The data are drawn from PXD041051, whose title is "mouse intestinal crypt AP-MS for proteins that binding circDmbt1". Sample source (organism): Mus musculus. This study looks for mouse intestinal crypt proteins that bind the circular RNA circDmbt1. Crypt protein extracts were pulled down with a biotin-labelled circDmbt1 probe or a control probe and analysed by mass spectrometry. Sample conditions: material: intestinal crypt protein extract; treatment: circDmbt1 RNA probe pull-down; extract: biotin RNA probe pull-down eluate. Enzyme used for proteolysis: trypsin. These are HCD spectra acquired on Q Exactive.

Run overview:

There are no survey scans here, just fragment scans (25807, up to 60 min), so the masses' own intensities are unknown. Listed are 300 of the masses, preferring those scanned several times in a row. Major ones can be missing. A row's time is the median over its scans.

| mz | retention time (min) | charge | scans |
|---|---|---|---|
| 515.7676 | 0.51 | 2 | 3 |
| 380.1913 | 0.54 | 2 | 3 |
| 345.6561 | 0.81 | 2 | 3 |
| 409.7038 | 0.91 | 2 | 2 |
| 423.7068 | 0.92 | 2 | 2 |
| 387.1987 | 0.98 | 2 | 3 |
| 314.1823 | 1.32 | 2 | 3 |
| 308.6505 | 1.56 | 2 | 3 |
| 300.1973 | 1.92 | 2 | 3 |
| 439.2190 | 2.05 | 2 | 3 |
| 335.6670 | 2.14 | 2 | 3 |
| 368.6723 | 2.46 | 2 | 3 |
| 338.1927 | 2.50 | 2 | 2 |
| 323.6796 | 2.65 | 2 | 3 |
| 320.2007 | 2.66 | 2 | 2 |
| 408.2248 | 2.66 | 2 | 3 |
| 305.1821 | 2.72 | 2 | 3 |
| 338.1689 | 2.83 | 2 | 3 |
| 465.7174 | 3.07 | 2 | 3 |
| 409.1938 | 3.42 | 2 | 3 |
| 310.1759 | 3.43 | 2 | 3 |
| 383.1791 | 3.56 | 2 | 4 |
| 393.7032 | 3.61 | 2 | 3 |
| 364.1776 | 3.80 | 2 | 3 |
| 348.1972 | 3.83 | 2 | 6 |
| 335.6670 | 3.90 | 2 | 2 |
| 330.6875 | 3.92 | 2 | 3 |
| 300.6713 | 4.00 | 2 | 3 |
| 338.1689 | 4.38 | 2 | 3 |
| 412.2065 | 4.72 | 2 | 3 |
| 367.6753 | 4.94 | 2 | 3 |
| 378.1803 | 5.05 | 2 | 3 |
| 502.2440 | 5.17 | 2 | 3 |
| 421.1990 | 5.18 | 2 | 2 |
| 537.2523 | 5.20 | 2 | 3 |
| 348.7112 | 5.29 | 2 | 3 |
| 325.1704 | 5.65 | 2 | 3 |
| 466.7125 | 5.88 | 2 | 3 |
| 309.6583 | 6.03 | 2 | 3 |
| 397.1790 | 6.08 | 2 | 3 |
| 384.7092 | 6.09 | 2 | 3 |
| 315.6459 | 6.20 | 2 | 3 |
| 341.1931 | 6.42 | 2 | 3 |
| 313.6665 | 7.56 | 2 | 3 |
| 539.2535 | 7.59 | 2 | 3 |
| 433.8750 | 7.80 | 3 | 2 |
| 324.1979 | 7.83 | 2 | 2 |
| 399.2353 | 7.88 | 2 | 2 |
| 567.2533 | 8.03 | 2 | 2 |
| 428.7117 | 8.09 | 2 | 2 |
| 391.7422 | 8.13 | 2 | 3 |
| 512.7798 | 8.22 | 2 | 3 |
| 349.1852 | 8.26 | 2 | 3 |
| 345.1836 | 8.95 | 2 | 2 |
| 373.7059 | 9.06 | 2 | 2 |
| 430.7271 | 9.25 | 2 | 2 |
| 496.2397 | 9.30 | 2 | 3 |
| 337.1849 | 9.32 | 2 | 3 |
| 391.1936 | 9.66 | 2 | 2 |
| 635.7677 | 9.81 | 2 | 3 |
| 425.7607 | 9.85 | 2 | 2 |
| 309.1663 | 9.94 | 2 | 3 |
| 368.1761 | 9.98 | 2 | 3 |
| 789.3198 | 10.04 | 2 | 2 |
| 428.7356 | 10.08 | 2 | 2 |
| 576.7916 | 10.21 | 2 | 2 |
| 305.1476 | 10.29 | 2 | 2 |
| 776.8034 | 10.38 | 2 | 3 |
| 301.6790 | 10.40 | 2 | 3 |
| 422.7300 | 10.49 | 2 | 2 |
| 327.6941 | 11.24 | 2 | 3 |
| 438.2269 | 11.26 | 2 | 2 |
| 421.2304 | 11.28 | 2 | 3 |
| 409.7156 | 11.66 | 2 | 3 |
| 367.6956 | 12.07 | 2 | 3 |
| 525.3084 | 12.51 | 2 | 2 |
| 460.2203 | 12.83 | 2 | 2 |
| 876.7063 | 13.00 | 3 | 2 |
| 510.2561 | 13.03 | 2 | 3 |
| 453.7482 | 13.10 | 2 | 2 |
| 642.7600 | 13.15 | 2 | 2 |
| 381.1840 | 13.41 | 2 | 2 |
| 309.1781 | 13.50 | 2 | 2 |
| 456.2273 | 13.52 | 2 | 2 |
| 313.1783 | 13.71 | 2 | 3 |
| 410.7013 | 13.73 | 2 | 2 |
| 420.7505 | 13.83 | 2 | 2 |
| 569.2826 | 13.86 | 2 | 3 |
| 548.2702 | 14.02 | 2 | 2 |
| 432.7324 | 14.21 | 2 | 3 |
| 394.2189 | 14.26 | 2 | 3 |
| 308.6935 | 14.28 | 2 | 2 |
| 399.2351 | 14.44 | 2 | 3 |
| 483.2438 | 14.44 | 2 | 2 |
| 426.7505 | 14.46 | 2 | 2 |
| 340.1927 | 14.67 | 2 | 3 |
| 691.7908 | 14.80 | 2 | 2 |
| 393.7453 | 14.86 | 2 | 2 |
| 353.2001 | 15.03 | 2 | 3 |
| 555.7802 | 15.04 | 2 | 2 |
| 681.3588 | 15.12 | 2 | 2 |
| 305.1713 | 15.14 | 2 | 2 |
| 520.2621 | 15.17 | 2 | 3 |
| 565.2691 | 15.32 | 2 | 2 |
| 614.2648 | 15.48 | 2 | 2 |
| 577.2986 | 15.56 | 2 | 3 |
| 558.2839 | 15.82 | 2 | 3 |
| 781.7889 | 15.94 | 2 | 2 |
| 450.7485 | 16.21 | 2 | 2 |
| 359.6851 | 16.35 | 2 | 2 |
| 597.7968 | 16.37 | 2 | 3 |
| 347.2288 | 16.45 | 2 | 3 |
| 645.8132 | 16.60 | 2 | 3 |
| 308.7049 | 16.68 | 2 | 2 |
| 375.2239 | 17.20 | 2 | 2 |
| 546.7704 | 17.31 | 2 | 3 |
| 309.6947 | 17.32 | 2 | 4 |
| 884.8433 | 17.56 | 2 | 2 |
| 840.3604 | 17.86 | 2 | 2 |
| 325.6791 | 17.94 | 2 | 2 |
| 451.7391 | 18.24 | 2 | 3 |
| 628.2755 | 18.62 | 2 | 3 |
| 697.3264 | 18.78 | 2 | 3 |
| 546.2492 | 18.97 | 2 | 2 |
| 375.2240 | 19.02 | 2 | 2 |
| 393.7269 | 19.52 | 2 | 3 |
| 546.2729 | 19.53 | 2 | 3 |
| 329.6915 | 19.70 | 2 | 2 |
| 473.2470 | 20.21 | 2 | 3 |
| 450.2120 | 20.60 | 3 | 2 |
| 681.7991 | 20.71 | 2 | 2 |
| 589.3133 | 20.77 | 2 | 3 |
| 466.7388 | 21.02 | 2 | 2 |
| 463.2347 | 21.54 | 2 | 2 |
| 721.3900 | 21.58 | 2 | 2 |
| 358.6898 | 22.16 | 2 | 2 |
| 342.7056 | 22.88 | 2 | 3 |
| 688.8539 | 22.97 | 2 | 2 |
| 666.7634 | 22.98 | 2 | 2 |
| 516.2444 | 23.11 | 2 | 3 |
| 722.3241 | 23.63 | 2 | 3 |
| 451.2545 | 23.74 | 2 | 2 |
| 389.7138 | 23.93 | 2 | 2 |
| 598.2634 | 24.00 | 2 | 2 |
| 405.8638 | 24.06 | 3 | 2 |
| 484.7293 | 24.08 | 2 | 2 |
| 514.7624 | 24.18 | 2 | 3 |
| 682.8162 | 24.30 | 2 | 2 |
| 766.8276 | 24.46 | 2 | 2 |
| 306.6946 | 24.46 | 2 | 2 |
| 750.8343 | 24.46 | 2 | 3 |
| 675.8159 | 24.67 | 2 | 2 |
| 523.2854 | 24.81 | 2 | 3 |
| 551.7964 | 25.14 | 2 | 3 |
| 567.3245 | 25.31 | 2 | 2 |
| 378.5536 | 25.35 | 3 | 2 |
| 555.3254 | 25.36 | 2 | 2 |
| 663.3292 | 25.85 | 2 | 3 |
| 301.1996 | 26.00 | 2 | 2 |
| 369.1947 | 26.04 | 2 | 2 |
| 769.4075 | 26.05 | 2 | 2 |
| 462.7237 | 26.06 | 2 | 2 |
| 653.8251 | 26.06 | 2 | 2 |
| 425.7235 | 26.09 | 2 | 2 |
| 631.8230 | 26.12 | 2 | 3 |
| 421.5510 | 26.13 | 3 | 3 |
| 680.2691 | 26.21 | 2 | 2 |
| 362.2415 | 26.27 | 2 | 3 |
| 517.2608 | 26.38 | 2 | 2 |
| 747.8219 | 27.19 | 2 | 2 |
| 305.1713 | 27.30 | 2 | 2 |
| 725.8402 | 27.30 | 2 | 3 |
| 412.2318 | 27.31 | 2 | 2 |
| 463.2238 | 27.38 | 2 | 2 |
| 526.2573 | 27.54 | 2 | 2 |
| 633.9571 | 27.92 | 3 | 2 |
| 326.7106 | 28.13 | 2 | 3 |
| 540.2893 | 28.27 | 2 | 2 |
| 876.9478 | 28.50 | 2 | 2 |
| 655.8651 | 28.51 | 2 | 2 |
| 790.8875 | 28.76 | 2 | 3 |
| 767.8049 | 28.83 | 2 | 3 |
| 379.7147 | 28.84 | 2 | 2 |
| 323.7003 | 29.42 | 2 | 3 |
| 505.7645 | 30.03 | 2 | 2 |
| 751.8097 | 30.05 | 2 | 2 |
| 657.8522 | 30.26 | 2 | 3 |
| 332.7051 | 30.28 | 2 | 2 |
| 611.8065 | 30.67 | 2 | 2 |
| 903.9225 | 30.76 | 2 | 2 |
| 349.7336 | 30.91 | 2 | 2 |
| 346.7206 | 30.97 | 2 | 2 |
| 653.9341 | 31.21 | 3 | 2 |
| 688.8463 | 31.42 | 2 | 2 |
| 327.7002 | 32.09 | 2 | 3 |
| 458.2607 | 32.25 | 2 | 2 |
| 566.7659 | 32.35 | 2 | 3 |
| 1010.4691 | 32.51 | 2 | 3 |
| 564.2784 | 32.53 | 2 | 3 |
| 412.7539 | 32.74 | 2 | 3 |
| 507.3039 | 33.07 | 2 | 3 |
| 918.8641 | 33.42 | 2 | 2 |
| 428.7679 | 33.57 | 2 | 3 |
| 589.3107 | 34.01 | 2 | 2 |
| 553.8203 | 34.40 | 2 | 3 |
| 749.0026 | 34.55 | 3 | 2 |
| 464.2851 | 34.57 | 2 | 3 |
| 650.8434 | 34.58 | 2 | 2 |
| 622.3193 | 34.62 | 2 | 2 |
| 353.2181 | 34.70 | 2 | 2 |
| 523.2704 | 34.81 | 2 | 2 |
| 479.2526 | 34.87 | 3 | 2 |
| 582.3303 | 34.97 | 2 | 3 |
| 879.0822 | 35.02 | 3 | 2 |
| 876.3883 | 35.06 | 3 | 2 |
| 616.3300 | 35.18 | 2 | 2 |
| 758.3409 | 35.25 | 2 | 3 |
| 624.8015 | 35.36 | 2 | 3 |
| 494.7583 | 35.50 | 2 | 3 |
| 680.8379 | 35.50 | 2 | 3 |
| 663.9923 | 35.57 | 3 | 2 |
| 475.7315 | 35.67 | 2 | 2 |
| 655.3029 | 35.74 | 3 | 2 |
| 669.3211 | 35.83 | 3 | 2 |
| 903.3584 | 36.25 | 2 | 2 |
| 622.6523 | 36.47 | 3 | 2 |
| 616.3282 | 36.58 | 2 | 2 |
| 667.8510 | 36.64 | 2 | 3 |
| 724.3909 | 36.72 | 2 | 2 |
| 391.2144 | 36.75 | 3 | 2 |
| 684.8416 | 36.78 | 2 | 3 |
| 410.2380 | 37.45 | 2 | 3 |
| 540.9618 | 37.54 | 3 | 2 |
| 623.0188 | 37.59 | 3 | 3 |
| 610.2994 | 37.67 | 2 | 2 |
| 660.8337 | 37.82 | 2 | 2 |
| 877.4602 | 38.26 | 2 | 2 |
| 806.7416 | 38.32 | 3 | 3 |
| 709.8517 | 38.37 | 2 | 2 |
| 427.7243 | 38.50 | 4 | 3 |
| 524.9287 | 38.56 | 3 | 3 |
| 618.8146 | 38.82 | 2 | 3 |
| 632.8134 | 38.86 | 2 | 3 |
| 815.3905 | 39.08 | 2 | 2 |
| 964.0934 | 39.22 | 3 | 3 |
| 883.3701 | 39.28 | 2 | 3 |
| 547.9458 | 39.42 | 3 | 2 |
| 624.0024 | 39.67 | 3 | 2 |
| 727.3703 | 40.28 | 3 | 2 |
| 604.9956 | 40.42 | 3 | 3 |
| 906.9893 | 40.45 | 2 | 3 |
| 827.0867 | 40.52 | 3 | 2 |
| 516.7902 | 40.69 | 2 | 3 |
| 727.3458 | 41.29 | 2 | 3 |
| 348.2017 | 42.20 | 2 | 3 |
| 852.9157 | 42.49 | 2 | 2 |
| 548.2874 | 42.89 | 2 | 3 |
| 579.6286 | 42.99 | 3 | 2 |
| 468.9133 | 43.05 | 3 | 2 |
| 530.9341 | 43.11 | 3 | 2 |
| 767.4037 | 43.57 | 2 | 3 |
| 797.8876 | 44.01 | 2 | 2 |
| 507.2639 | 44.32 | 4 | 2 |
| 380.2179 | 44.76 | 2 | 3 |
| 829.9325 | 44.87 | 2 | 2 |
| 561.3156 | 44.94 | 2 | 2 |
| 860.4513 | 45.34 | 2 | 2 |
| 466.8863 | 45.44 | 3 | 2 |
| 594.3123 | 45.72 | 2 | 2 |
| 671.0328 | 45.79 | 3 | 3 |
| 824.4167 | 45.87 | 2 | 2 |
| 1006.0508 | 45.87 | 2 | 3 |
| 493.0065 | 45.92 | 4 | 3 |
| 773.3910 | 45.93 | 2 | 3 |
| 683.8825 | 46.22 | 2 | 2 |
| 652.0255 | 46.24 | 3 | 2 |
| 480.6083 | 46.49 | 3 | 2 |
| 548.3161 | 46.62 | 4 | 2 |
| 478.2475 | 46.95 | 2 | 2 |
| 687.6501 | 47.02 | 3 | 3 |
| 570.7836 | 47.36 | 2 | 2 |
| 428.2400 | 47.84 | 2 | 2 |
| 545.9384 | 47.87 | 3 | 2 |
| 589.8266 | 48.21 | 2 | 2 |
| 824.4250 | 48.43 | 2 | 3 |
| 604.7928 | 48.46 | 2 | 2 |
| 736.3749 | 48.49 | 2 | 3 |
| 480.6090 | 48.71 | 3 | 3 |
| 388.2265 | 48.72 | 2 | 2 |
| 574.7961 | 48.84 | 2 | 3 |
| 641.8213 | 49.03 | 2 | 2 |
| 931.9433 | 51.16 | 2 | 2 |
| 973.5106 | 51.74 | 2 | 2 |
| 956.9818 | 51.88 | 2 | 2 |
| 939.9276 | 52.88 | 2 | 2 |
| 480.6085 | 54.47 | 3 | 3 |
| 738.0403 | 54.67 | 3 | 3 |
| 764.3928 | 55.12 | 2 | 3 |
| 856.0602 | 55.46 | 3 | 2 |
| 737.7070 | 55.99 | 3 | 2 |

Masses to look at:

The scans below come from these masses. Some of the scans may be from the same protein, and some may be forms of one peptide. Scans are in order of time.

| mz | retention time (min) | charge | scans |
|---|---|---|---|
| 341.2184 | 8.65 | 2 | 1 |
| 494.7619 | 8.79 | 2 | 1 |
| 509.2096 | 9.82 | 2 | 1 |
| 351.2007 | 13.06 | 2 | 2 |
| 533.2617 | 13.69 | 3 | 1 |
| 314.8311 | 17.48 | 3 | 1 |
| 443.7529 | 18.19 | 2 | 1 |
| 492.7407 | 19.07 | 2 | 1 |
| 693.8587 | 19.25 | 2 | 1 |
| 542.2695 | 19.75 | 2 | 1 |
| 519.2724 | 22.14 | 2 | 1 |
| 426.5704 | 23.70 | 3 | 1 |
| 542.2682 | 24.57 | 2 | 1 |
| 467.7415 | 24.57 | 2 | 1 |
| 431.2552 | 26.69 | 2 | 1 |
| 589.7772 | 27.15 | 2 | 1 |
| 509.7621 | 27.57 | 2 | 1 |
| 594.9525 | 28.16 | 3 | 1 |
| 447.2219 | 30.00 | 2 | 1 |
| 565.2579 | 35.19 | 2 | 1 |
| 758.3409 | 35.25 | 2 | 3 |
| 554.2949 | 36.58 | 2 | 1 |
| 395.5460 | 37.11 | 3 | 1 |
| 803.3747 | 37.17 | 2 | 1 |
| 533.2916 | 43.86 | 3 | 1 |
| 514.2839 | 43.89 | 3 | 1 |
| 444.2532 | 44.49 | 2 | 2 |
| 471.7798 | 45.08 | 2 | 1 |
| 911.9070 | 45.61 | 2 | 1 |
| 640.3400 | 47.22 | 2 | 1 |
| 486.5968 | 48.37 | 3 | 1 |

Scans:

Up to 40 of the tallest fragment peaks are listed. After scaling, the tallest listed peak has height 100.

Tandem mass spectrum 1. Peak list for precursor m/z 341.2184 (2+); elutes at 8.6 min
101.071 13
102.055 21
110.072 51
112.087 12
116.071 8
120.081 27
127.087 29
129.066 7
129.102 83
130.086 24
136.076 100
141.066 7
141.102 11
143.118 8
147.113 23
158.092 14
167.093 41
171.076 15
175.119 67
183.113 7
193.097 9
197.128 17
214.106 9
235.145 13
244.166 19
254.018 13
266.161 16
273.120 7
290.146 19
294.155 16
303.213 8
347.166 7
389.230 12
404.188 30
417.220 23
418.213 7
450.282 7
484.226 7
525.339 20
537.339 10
Top candidate: none found

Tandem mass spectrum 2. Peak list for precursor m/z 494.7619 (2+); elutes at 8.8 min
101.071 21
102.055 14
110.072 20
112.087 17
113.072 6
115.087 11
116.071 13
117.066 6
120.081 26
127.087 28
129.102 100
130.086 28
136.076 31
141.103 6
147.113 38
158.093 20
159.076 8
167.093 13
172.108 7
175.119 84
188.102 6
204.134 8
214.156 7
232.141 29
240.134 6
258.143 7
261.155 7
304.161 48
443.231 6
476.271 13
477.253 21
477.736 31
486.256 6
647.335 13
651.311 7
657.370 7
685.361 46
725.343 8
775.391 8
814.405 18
Top candidate: [Carbamidomethyl]-RQTIEER [80%]
Fragment annotation:
175.119 → y1
304.161 → y2
685.361 → b5
101.071 → Q immonium
158.093 → y1-NH3
814.405 → b6
112.087 → R-NH3 immonium
102.055 → E immonium
647.335 → y5
775.391 → y6
657.370 → a5
443.231 → b3

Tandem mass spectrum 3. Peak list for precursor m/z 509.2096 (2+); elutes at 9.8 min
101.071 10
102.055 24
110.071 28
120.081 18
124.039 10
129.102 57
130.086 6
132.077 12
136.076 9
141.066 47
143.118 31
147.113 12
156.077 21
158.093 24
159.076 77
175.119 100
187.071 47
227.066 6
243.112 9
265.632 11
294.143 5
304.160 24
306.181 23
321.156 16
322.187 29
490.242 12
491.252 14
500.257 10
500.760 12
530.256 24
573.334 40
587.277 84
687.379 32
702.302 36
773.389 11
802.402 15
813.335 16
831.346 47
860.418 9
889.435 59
Top candidate: GEEDGPEER [99%]
Fragment annotation:
175.119 → y1
587.277 → y5
159.076 → a2
831.346 → y7
187.071 → b2
702.302 → y6
102.055 → E immonium
304.160 → y2
530.256 → y4
158.093 → y1-NH3
813.335 → y7-H2O
265.632 → y4^2+
294.143 → y5^2+

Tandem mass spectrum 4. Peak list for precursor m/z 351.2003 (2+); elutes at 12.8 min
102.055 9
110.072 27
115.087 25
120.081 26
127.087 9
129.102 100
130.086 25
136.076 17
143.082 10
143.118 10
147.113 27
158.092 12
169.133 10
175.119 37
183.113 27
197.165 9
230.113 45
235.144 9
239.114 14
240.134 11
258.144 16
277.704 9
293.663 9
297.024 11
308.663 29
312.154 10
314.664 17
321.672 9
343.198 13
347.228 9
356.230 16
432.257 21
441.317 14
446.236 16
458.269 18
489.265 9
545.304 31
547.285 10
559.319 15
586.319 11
Top candidate: AALSSPR [80%] / AALAAER [10%]
Different peptides fit this precursor.
Fragment annotation for the first candidate:
175.119 → y1
115.087 → a2
446.236 → y4
559.319 → y5
343.198 → b4
158.092 → y1-NH3
143.082 → b2

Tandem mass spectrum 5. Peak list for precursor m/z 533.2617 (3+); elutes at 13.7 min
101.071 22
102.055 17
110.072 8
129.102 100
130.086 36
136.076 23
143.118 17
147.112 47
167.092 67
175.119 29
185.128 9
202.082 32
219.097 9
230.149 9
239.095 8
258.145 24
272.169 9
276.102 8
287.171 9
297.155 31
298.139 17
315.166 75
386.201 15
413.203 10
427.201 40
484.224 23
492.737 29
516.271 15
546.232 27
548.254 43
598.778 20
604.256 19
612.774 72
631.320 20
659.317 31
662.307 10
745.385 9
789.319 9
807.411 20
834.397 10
Top candidate: RMEELH[Carbamidomethyl]NQEVQK [90%]
Fragment annotation:
129.102 → y1-H2O
612.774 → b9^2+
147.112 → y1
548.254 → b8^2+
427.201 → b6^2+
130.086 → y1-NH3
659.317 → b5
546.232 → b4
258.145 → y2-NH3
484.224 → b7^2+
101.071 → Q immonium
631.320 → a5
604.256 → b9-NH3^2+
102.055 → E immonium
662.307 → b10^2+
745.385 → y6
110.072 → H immonium

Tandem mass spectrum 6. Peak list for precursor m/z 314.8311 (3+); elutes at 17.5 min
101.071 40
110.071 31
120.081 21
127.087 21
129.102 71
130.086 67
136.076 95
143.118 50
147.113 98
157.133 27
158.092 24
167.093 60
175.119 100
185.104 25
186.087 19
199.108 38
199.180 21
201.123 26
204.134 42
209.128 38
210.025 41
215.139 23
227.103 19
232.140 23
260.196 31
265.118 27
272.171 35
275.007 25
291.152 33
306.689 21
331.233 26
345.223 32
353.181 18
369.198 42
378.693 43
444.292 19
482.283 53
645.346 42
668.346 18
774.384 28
Top candidate: APEYLH[Carbamidomethyl]R [75%]
Fragment annotation:
175.119 → y1
136.076 → Y immonium
482.283 → y3
378.693 → y5-H2O^2+
369.198 → y2
645.346 → y4
291.152 → y6^3+
110.071 → H immonium
774.384 → y5
185.104 → y2^2+
158.092 → y1-NH3

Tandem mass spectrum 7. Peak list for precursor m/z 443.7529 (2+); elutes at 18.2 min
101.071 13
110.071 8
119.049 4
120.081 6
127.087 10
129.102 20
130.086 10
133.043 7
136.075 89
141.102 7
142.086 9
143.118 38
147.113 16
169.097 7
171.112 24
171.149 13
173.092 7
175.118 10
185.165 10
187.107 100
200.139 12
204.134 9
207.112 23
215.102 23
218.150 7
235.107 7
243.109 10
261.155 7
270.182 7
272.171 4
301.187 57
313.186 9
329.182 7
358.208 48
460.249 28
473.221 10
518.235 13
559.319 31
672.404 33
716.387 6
Top candidate: DVIVNQAK [99%]
Fragment annotation:
187.107 → a2
672.404 → y6
559.319 → y5
460.249 → y4
215.102 → b2
129.102 → y1-H2O
147.113 → y1
101.071 → Q immonium
200.139 → y2-H2O
130.086 → y1-NH3
218.150 → y2
329.182 → y3-NH3

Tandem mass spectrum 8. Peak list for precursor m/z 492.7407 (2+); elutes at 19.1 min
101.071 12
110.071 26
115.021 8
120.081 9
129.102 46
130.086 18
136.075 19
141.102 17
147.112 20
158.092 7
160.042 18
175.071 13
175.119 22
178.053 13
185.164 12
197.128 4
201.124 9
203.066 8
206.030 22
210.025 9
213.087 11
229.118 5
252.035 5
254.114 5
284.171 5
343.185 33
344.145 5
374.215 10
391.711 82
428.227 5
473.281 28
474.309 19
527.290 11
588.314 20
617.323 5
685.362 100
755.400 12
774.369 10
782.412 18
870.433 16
Top candidate: DSPPDVAGAR [99%]
Fragment annotation:
685.362 → y7
391.711 → y8^2+
343.185 → y7^2+
473.281 → y5
175.119 → y1
588.314 → y6
782.412 → y8
175.071 → a2
213.087 → int PD
374.215 → y4
203.066 → b2
158.092 → y1-NH3
Likely interfering peptide: IDDIVSGHK (2+), giving y1 147.112, b2 229.118, y2 284.171, b3 344.145, y4 428.227, y5 527.290, y7 755.400, y8 870.433

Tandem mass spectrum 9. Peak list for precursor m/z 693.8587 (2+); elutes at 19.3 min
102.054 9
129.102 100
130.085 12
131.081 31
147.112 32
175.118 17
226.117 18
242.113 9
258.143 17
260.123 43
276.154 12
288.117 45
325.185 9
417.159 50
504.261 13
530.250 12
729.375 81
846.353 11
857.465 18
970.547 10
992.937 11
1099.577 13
Top candidate: [Carbamidomethyl]-TEELKPQVEEK [65%] / TE[Carbamidomethyl]ELKPQVEEK [10%]
Too few site-determining ions to place the modification firmly.
Fragment annotation for the first candidate:
129.102 → y1-H2O
729.375 → y6
417.159 → b3
288.117 → b2
260.123 → a2
147.112 → y1
131.081 → a1
226.117 → int PQ
857.465 → y7
258.143 → y2-H2O
504.261 → y4
1099.577 → y9
130.085 → y1-NH3
276.154 → y2
530.250 → b4
970.547 → y8
325.185 → int PQV
102.054 → E immonium

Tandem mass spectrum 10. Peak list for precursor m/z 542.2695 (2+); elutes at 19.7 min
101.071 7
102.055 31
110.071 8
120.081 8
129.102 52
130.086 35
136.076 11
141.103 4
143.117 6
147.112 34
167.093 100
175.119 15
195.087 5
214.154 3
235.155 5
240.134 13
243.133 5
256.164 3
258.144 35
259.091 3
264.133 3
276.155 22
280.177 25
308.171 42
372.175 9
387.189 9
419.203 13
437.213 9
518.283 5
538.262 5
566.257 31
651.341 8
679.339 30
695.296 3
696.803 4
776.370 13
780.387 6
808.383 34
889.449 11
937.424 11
Top candidate: H[Carbamidomethyl]LEELEEK [60%] / [Carbamidomethyl]-HLEELEEK [25%]
Too few site-determining ions to place the modification firmly.
Fragment annotation for the first candidate:
167.093 → a1
129.102 → y1-H2O
308.171 → b2
258.144 → y2-H2O
130.086 → y1-NH3
808.383 → b6
147.112 → y1
566.257 → b4
102.055 → E immonium
679.339 → b5
280.177 → a2
276.155 → y2
419.203 → b3-H2O
776.370 → y6
937.424 → b7
889.449 → y7
387.189 → y3-H2O
437.213 → b3
372.175 → int LEE
651.341 → a5
110.071 → H immonium
780.387 → a6
243.133 → int LE
538.262 → a4
518.283 → y4
259.091 → int EE

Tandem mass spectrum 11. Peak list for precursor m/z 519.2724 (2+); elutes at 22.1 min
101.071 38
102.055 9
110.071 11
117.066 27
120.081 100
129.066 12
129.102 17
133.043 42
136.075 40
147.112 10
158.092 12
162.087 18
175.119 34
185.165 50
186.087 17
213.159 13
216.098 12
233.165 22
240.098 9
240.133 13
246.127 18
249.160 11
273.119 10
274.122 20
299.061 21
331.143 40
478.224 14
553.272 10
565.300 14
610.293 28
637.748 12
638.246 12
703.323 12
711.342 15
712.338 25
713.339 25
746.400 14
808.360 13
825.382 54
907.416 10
Top candidate: LVNTGGYTGR [99%]
Fragment annotation:
825.382 → y8
185.165 → a2
136.075 → Y immonium
175.119 → y1
610.293 → y6
711.342 → y7
808.360 → y8-NH3
213.159 → b2
216.098 → int TGG
158.092 → y1-NH3
273.119 → int NTG
553.272 → y5
907.416 → y9-NH3

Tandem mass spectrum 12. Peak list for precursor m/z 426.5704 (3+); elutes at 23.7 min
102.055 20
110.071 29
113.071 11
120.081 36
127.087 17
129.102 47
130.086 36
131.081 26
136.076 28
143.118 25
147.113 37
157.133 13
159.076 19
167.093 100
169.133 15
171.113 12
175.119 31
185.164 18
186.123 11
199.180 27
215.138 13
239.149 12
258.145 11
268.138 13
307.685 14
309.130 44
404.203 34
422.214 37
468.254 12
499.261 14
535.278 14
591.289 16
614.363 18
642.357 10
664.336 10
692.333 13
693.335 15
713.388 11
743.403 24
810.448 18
Top candidate: H[Carbamidomethyl]NLIEVRPDK [50%] / [Carbamidomethyl]-HNLIEVRPDK [25%]
Too few site-determining ions to place the modification firmly.
Fragment annotation for the first candidate:
167.093 → a1
129.102 → y1-H2O
309.130 → b2
422.214 → b3
147.113 → y1
130.086 → y1-NH3
404.203 → b3-H2O
110.071 → H immonium
743.403 → y6
102.055 → E immonium
614.363 → y5
307.685 → y5^2+
468.254 → int VRPD
664.336 → b5

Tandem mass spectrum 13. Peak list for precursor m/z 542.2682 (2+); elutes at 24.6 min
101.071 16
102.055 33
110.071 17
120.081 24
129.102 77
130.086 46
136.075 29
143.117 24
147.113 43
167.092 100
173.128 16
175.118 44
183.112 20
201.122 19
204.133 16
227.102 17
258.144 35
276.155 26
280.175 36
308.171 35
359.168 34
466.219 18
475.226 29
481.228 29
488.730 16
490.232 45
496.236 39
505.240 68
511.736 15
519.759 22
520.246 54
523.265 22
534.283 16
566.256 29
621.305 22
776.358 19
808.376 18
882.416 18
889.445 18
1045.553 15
Top candidate: H[Carbamidomethyl]LEELEEK [75%] / [Carbamidomethyl]-HLEELEEK [10%]
Too few site-determining ions to place the modification firmly.
Fragment annotation for the first candidate:
167.092 → a1
129.102 → y1-H2O
130.086 → y1-NH3
147.113 → y1
280.175 → a2
308.171 → b2
258.144 → y2-H2O
102.055 → E immonium
566.256 → b4
276.155 → y2
776.358 → y6
889.445 → y7
808.376 → b6
110.071 → H immonium

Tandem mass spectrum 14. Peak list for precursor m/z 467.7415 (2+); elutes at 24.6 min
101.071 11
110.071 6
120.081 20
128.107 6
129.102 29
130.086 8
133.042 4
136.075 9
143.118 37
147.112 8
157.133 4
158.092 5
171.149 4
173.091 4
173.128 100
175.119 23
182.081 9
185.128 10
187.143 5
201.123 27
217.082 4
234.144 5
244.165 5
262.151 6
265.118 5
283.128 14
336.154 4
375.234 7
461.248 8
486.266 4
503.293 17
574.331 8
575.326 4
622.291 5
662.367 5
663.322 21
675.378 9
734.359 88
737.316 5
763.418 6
Top candidate: SIAC[Carbamidomethyl]QLSR [99%]
Fragment annotation:
173.128 → a2
734.359 → y6
201.123 → b2
175.119 → y1
663.322 → y5
503.293 → y4
101.071 → Q immonium
185.128 → int IA
375.234 → y3
262.151 → y2
158.092 → y1-NH3
244.165 → a3
486.266 → y4-NH3
157.133 → int IA-CO
133.042 → C(cam) immonium

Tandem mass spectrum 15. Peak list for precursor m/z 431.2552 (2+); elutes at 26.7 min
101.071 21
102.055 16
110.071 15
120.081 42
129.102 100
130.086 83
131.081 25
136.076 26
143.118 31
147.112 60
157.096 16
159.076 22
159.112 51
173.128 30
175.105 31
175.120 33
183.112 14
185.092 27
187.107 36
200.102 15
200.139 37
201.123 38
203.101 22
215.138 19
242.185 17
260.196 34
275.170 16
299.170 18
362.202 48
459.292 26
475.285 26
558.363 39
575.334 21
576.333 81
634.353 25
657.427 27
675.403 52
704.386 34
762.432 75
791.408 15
Top candidate: VSVTLSGAK [99%]
Fragment annotation:
129.102 → y1-H2O
130.086 → y1-NH3
576.333 → y6
762.432 → y8
147.112 → y1
675.403 → y7
159.112 → a2
362.202 → y4
201.123 → y2-NH3
200.139 → y2-H2O
187.107 → b2
475.285 → y5
215.138 → int TL
275.170 → y3

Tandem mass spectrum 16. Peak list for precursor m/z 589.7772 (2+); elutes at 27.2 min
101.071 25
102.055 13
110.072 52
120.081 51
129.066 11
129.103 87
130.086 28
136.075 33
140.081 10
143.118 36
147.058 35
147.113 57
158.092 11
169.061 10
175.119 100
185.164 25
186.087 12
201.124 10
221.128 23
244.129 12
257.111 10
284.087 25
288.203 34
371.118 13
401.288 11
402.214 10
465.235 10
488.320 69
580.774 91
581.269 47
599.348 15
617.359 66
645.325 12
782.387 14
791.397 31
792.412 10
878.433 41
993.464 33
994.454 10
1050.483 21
Top candidate: QGDSC[Propionamide]ESIIR [90%]
Fragment annotation:
175.119 → y1
580.774 → prec-H2O^2+
488.320 → y4
617.359 → y5
581.269 → prec-NH3^2+
878.433 → y7
288.203 → y2
993.464 → y8
791.397 → y6
284.087 → b3-NH3
101.071 → a1
1050.483 → y9
599.348 → y5-H2O
102.055 → E immonium
371.118 → b4-NH3
186.087 → b2
158.092 → a2
401.288 → y3
169.061 → b2-NH3
201.124 → int SI

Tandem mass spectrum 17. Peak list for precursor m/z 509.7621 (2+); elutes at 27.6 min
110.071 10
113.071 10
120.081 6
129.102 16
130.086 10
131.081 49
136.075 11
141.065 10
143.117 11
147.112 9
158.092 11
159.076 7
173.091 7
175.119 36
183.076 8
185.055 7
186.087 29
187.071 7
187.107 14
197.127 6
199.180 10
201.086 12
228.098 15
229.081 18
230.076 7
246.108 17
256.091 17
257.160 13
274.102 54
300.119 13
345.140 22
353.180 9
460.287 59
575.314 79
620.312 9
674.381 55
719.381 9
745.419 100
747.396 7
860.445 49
Top candidate: [Carbamidomethyl]-TDAVDSVVR [90%]
Fragment annotation:
745.419 → y7
575.314 → y5
460.287 → y4
674.381 → y6
274.102 → b2
860.445 → y8
131.081 → a1
175.119 → y1
345.140 → b3
256.091 → b2-H2O
246.108 → a2
187.107 → int SV
257.160 → y2-NH3
158.092 → y1-NH3
159.076 → b1
187.071 → int DA

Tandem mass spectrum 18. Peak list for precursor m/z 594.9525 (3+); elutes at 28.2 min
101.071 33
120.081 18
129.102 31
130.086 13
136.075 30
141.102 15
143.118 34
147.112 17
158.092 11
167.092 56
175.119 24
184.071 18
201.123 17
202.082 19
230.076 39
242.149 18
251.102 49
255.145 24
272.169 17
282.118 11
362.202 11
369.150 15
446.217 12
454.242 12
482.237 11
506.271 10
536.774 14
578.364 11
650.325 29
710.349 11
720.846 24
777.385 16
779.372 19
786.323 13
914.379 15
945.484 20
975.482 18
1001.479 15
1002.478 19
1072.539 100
Top candidate: NDISSH[Carbamidomethyl]PPVEGSYAPR [70%]
Fragment annotation:
1072.539 → y10
251.102 → int SY
230.076 → b2
136.075 → Y immonium
650.325 → y6
175.119 → y1
720.846 → y13^2+
255.145 → y2-NH3
779.372 → y7
202.082 → a2
975.482 → y9
272.169 → y2
201.123 → int IS
777.385 → y14^2+
369.150 → int SSH[Carbamidomethyl]
536.774 → y10^2+
282.118 → int SH[Carbamidomethyl]
482.237 → int ISSH[Carbamidomethyl]
158.092 → y1-NH3
506.271 → y4

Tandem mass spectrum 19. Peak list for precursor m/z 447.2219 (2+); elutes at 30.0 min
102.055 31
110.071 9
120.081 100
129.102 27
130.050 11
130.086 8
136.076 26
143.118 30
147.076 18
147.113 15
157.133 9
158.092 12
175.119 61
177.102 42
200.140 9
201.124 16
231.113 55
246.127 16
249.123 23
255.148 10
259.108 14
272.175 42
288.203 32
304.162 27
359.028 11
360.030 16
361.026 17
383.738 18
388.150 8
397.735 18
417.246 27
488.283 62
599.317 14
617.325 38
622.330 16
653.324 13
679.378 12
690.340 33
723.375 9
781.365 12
Top candidate: EFEAIER [99%]
Fragment annotation:
120.081 → F immonium
488.283 → y4
175.119 → y1
617.325 → y5
102.055 → a1
417.246 → y3
304.162 → y2
249.123 → a2
259.108 → b2-H2O
599.317 → y5-H2O
158.092 → y1-NH3
388.150 → b3-H2O

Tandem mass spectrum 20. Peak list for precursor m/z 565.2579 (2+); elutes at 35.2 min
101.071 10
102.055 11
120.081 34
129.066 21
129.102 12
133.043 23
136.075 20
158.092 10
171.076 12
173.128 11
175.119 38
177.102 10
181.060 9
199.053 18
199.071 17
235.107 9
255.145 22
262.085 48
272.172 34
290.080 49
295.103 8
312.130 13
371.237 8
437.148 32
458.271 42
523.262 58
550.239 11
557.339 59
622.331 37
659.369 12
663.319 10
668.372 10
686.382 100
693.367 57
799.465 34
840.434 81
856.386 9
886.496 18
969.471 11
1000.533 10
Top candidate: C[Carbamidomethyl]EFAVGYQR [99%]
Fragment annotation:
840.434 → y7
523.262 → y4
693.367 → y6
290.080 → b2
262.085 → a2
175.119 → y1
622.331 → y5
120.081 → F immonium
437.148 → b3
133.043 → a1
136.075 → Y immonium
969.471 → y8
102.055 → E immonium
158.092 → y1-NH3
101.071 → Q immonium
Likely interfering peptide: AGGGSIEVSVPR (2+), giving b2 129.066, y2 272.172, y3 371.237, y4 458.271, y5 557.339, y6 686.382, y7 799.465, y8 886.496, y10 1000.533

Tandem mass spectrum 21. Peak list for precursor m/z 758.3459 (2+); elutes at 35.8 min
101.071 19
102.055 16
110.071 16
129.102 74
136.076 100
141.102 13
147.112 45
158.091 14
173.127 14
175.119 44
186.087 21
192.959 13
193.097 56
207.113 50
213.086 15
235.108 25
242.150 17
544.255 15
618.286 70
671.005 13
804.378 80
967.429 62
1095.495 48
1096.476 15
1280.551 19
Top candidate: AYGQQYWGQSGNR as its M+1 isotope [99%]
Fragment annotation:
136.076 → Y immonium
804.378 → y7
618.286 → y6
967.429 → y8
207.113 → a2
1095.495 → y9
175.119 → y1
235.108 → b2
186.087 → int GQ
101.071 → Q immonium
1280.551 → y11
544.255 → y5-NH3
158.091 → y1-NH3

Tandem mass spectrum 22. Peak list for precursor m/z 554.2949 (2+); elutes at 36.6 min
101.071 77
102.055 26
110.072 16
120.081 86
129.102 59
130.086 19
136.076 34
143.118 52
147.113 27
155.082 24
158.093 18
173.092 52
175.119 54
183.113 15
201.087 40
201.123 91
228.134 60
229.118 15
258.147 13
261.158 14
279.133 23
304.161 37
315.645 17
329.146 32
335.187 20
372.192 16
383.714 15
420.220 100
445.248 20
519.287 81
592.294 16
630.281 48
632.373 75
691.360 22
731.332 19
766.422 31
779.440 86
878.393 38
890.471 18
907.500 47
Top candidate: AEQFLVGTSR [99%]
Fragment annotation:
420.220 → y4
779.440 → y7
120.081 → F immonium
519.287 → y5
101.071 → Q immonium
632.373 → y6
175.119 → y1
173.092 → a2
907.500 → y8
201.087 → b2
329.146 → b3
102.055 → E immonium
445.248 → y8-H2O^2+
158.093 → y1-NH3
890.471 → y8-NH3
261.158 → int FL
258.147 → int VGT

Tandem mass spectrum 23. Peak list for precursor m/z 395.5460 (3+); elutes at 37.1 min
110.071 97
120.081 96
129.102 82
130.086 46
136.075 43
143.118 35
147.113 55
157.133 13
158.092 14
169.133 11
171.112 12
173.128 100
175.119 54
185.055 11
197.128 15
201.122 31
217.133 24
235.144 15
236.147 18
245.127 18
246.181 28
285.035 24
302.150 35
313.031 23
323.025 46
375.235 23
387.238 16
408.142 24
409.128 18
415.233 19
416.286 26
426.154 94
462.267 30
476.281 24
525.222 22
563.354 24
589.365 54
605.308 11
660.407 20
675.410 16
Top candidate: C[Carbamidomethyl]QHVPFGIVK [99%]
Fragment annotation:
110.071 → H immonium
120.081 → F immonium
426.154 → b3
129.102 → y1-H2O
147.113 → y1
130.086 → y1-NH3
143.118 → int GI-CO
302.150 → int PFG
246.181 → y2
416.286 → y4
217.133 → int PF-CO
408.142 → b3-H2O
563.354 → y5
525.222 → b4
660.407 → y6
415.233 → int PFGI
245.127 → int PF
409.128 → b3-NH3
197.128 → int VP
171.112 → int GI
169.133 → int VP-CO

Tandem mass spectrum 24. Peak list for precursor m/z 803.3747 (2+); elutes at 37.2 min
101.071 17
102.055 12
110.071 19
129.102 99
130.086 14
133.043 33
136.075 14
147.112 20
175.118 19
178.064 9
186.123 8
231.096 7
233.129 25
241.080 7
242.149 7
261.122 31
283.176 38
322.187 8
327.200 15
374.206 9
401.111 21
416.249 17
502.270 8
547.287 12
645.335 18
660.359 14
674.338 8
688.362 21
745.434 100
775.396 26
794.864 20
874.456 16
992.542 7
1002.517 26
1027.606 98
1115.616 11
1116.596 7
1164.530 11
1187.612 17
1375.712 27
Top candidate: EEC[Carbamidomethyl]C[Carbamidomethyl]PGKPLNVFR [90%]
Fragment annotation:
745.434 → y6
1027.606 → y9
283.176 → int PGK
133.043 → C(cam) immonium
401.111 → b3-H2O
794.864 → prec-NH3^2+
175.118 → y1
1187.612 → y10
102.055 → a1
674.338 → y11^2+
322.187 → y2
241.080 → b2-H2O
231.096 → a2
Likely interfering peptide: TKPYIQVDIGGGQTK (2+), giving y1 147.112, b3 327.200, y8 775.396, y9 874.456, y10 1002.517, y13 1375.712

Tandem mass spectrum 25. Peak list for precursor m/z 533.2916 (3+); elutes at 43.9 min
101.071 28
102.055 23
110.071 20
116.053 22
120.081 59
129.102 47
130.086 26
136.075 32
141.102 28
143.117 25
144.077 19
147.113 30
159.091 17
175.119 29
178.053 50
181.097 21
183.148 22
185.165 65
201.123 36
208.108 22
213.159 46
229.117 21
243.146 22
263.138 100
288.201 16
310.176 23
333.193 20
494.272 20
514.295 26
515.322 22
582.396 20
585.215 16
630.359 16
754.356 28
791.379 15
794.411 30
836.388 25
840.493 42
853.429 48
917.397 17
Top candidate: none found

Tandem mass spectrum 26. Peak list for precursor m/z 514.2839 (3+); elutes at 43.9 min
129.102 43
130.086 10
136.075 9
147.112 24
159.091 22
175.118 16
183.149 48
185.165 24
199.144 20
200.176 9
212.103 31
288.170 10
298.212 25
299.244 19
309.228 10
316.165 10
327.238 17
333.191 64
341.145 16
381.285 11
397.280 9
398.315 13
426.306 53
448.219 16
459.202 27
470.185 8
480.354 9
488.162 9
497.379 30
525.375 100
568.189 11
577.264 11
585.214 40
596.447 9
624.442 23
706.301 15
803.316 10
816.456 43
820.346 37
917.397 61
Top candidate: KVVVVVPNEEDWK [99%]
Fragment annotation:
525.375 → b5
333.191 → y2
917.397 → y7
426.306 → b4
129.102 → y1-H2O
585.214 → int PNEED
820.346 → y6
212.103 → int PN
497.379 → a5
459.202 → y7^2+
298.212 → int VVV
147.112 → y1
624.442 → b6
159.091 → W immonium
199.144 → int VV
299.244 → a3
327.238 → b3
341.145 → int PNE
448.219 → y3
706.301 → y5
577.264 → y4
309.228 → b3-H2O
130.086 → y1-NH3
803.316 → y6-NH3
316.165 → y2-NH3
397.280 → int VVVV
200.176 → a2
488.162 → int NEED
596.447 → a6
470.185 → int PNEE

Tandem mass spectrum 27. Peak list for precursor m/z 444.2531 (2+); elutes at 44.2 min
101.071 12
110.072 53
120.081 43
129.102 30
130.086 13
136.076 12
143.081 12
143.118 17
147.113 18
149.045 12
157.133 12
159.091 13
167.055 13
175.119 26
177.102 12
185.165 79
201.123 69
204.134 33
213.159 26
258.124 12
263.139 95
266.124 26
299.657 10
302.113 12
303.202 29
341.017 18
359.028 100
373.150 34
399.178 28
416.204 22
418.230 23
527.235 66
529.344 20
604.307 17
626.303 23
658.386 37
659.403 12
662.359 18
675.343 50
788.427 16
Top candidate: VLAWDVGK [99%]
Fragment annotation:
185.165 → a2
675.343 → y6
373.150 → int AWD
204.134 → y2
129.102 → y1-H2O
303.202 → y3
213.159 → b2
418.230 → y4
147.113 → y1
604.307 → y5
788.427 → y7
159.091 → W immonium
130.086 → y1-NH3

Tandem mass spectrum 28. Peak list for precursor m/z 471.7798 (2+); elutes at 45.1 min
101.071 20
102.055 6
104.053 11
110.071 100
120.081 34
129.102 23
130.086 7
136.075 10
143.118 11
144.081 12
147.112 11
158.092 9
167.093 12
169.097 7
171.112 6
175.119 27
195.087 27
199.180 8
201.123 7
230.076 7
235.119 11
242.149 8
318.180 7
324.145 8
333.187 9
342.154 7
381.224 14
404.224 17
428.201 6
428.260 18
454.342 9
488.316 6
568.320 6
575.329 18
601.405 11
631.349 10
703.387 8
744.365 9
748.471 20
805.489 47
Top candidate: HGFLILSR [99%]
Fragment annotation:
110.071 → H immonium
805.489 → y7
120.081 → F immonium
175.119 → y1
195.087 → b2
748.471 → y6
167.093 → a2
601.405 → y5
158.092 → y1-NH3
324.145 → b3-H2O
201.123 → int LS
342.154 → b3
318.180 → int GFL
488.316 → y4
568.320 → b5

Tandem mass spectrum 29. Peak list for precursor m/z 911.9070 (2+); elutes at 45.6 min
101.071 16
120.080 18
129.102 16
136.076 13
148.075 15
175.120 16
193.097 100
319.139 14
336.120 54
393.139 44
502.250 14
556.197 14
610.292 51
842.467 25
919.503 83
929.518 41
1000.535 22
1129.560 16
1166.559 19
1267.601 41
Top candidate: [Carbamidomethyl]-YDGYTSC[Carbamidomethyl]PLVTGYNR [75%]
Fragment annotation:
193.097 → a1
919.503 → y8
336.120 → b2
610.292 → y5
393.139 → b3
1267.601 → y11
1166.559 → y10
175.120 → y1
556.197 → b4
136.076 → Y immonium

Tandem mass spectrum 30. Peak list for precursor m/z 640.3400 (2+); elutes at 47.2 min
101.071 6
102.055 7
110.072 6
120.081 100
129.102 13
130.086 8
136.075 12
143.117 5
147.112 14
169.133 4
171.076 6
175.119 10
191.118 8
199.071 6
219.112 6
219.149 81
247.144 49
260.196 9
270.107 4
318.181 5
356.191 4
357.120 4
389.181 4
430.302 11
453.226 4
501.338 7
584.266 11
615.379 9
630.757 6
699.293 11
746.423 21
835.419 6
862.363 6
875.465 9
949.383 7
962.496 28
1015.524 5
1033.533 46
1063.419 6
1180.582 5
Top candidate: VFASEMNAGIIK [99%]
Fragment annotation:
120.081 → F immonium
219.149 → a2
247.144 → b2
1033.533 → y10
962.496 → y9
746.423 → y7
147.112 → y1
129.102 → y1-H2O
430.302 → y4
615.379 → y6
260.196 → y2
875.465 → y8
191.118 → int FA-CO
130.086 → y1-NH3
501.338 → y5
102.055 → E immonium
219.112 → int FA
318.181 → b3
1015.524 → y10-H2O
356.191 → int NAGI
Likely interfering peptide: QSNSYDMFMR (2+), giving y1 175.119, y3 453.226, y4 584.266, y5 699.293, y6 862.363, y7 949.383

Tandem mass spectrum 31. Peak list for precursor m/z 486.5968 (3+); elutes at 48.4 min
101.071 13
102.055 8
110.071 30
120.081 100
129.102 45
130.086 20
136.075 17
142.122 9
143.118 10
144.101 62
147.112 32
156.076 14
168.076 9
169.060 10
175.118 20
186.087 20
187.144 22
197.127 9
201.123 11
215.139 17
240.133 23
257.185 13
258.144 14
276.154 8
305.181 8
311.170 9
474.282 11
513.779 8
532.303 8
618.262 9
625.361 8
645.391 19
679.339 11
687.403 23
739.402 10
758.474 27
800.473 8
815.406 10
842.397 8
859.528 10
Top candidate: QGVFSSLNHIVEK [99%]
Fragment annotation:
120.081 → F immonium
129.102 → y1-H2O
147.112 → y1
110.071 → H immonium
186.087 → b2
130.086 → y1-NH3
258.144 → y2-H2O
101.071 → a1
201.123 → int SL
815.406 → b8-H2O
739.402 → y6
169.060 → b2-NH3
168.076 → b2-H2O
625.361 → y5
513.779 → y9^2+
276.154 → y2
102.055 → E immonium

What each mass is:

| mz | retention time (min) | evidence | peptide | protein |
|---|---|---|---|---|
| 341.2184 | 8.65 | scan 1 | unknown | - |
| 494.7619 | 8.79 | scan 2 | [Carbamidomethyl]-RQTIEER (uncertain) | Eif3a, if the peptide is right |
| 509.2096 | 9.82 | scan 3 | GEEDGPEER | Hnrnpul2 |
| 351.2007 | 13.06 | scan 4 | AALSSPR (uncertain) | Ints3, if the peptide is right |
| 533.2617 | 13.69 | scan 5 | RMEELH[Carbamidomethyl]NQEVQK | Nono |
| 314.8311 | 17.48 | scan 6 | APEYLH[Carbamidomethyl]R (uncertain) | G3bp2, if the peptide is right |
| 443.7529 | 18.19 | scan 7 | DVIVNQAK | Eml4 |
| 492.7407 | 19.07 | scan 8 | DSPPDVAGAR | Rars2 |
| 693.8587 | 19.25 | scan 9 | [Carbamidomethyl]-TEELKPQVEEK (uncertain) | G3bp2, if the peptide is right |
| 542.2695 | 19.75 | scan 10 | H[Carbamidomethyl]LEELEEK (site uncertain) | G3bp2 |
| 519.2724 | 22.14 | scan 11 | LVNTGGYTGR | Slfn9 (or a close relative) |
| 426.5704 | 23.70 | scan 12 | H[Carbamidomethyl]NLIEVRPDK (only a guess) | Sqor, if the peptide is right |
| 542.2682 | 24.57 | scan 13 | H[Carbamidomethyl]LEELEEK (site uncertain) | G3bp2 |
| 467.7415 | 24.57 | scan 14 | SIAC[Carbamidomethyl]QLSR | Rars2 |
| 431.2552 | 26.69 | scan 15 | VSVTLSGAK | Pnliprp2 |
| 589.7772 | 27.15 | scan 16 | QGDSC[Propionamide]ESIIR | Lars1 |
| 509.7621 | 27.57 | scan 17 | [Carbamidomethyl]-TDAVDSVVR | Snd1 |
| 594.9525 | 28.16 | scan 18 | NDISSH[Carbamidomethyl]PPVEGSYAPR (uncertain) | Snd1, if the peptide is right |
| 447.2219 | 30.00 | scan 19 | EFEAIER | Cpsf1 |
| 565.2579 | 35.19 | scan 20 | C[Carbamidomethyl]EFAVGYQR | Lars1 |
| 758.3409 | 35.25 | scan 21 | AYGQQYWGQSGNR as its M+1 isotope | Hnrnpul2 |
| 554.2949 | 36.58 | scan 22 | AEQFLVGTSR | Eml4 |
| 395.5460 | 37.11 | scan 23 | C[Carbamidomethyl]QHVPFGIVK | Rars2 |
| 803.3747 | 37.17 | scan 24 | EEC[Carbamidomethyl]C[Carbamidomethyl]PGKPLNVFR | Lars1 |
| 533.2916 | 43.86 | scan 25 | unknown | - |
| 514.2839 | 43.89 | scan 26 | KVVVVVPNEEDWK | Hnrnpul2 |
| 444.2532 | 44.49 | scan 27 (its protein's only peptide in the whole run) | VLAWDVGK | Ap3m1 (rests on one peptide) |
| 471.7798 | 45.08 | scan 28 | HGFLILSR | Cpsf1 |
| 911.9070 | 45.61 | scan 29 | [Carbamidomethyl]-YDGYTSC[Carbamidomethyl]PLVTGYNR (uncertain) | Sqor, if the peptide is right |
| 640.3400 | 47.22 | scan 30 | VFASEMNAGIIK | Lars1 |
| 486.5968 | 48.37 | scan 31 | QGVFSSLNHIVEK | Ints3 |

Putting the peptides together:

- Scans 3, 21 and 26: 3 peptides of Heterogeneous nuclear ribonucleoprotein U-like protein 2 (Hnrnpul2, Q00PI9). These scans cover residues 150-158, 556-568 and 670-682 of its 745 residues.
- Scans 7 and 22: 2 peptides of Echinoderm microtubule-associated protein-like 4 (Eml4, Q3UMY5). These scans cover residues 217-224 and 574-583 of its 988 residues.
- Scans 8, 14 and 23: 3 peptides of Probable arginine--tRNA ligase, mitochondrial (Rars2, Q3U186). These scans cover residues 8-15, 372-381 and 543-552 of its 578 residues.
- Scans 16, 20, 24 and 30: 4 peptides of Leucine--tRNA ligase, cytoplasmic (Lars1, Q8BMJ2). These scans cover residues 72-80, 798-809, 1052-1064 and 1091-1100 of its 1178 residues.
- Scans 19 and 28: 2 peptides of Cleavage and polyadenylation specificity factor subunit 1 (Cpsf1, Q9EPU4). These scans cover residues 570-577 and 1054-1060 of its 1441 residues.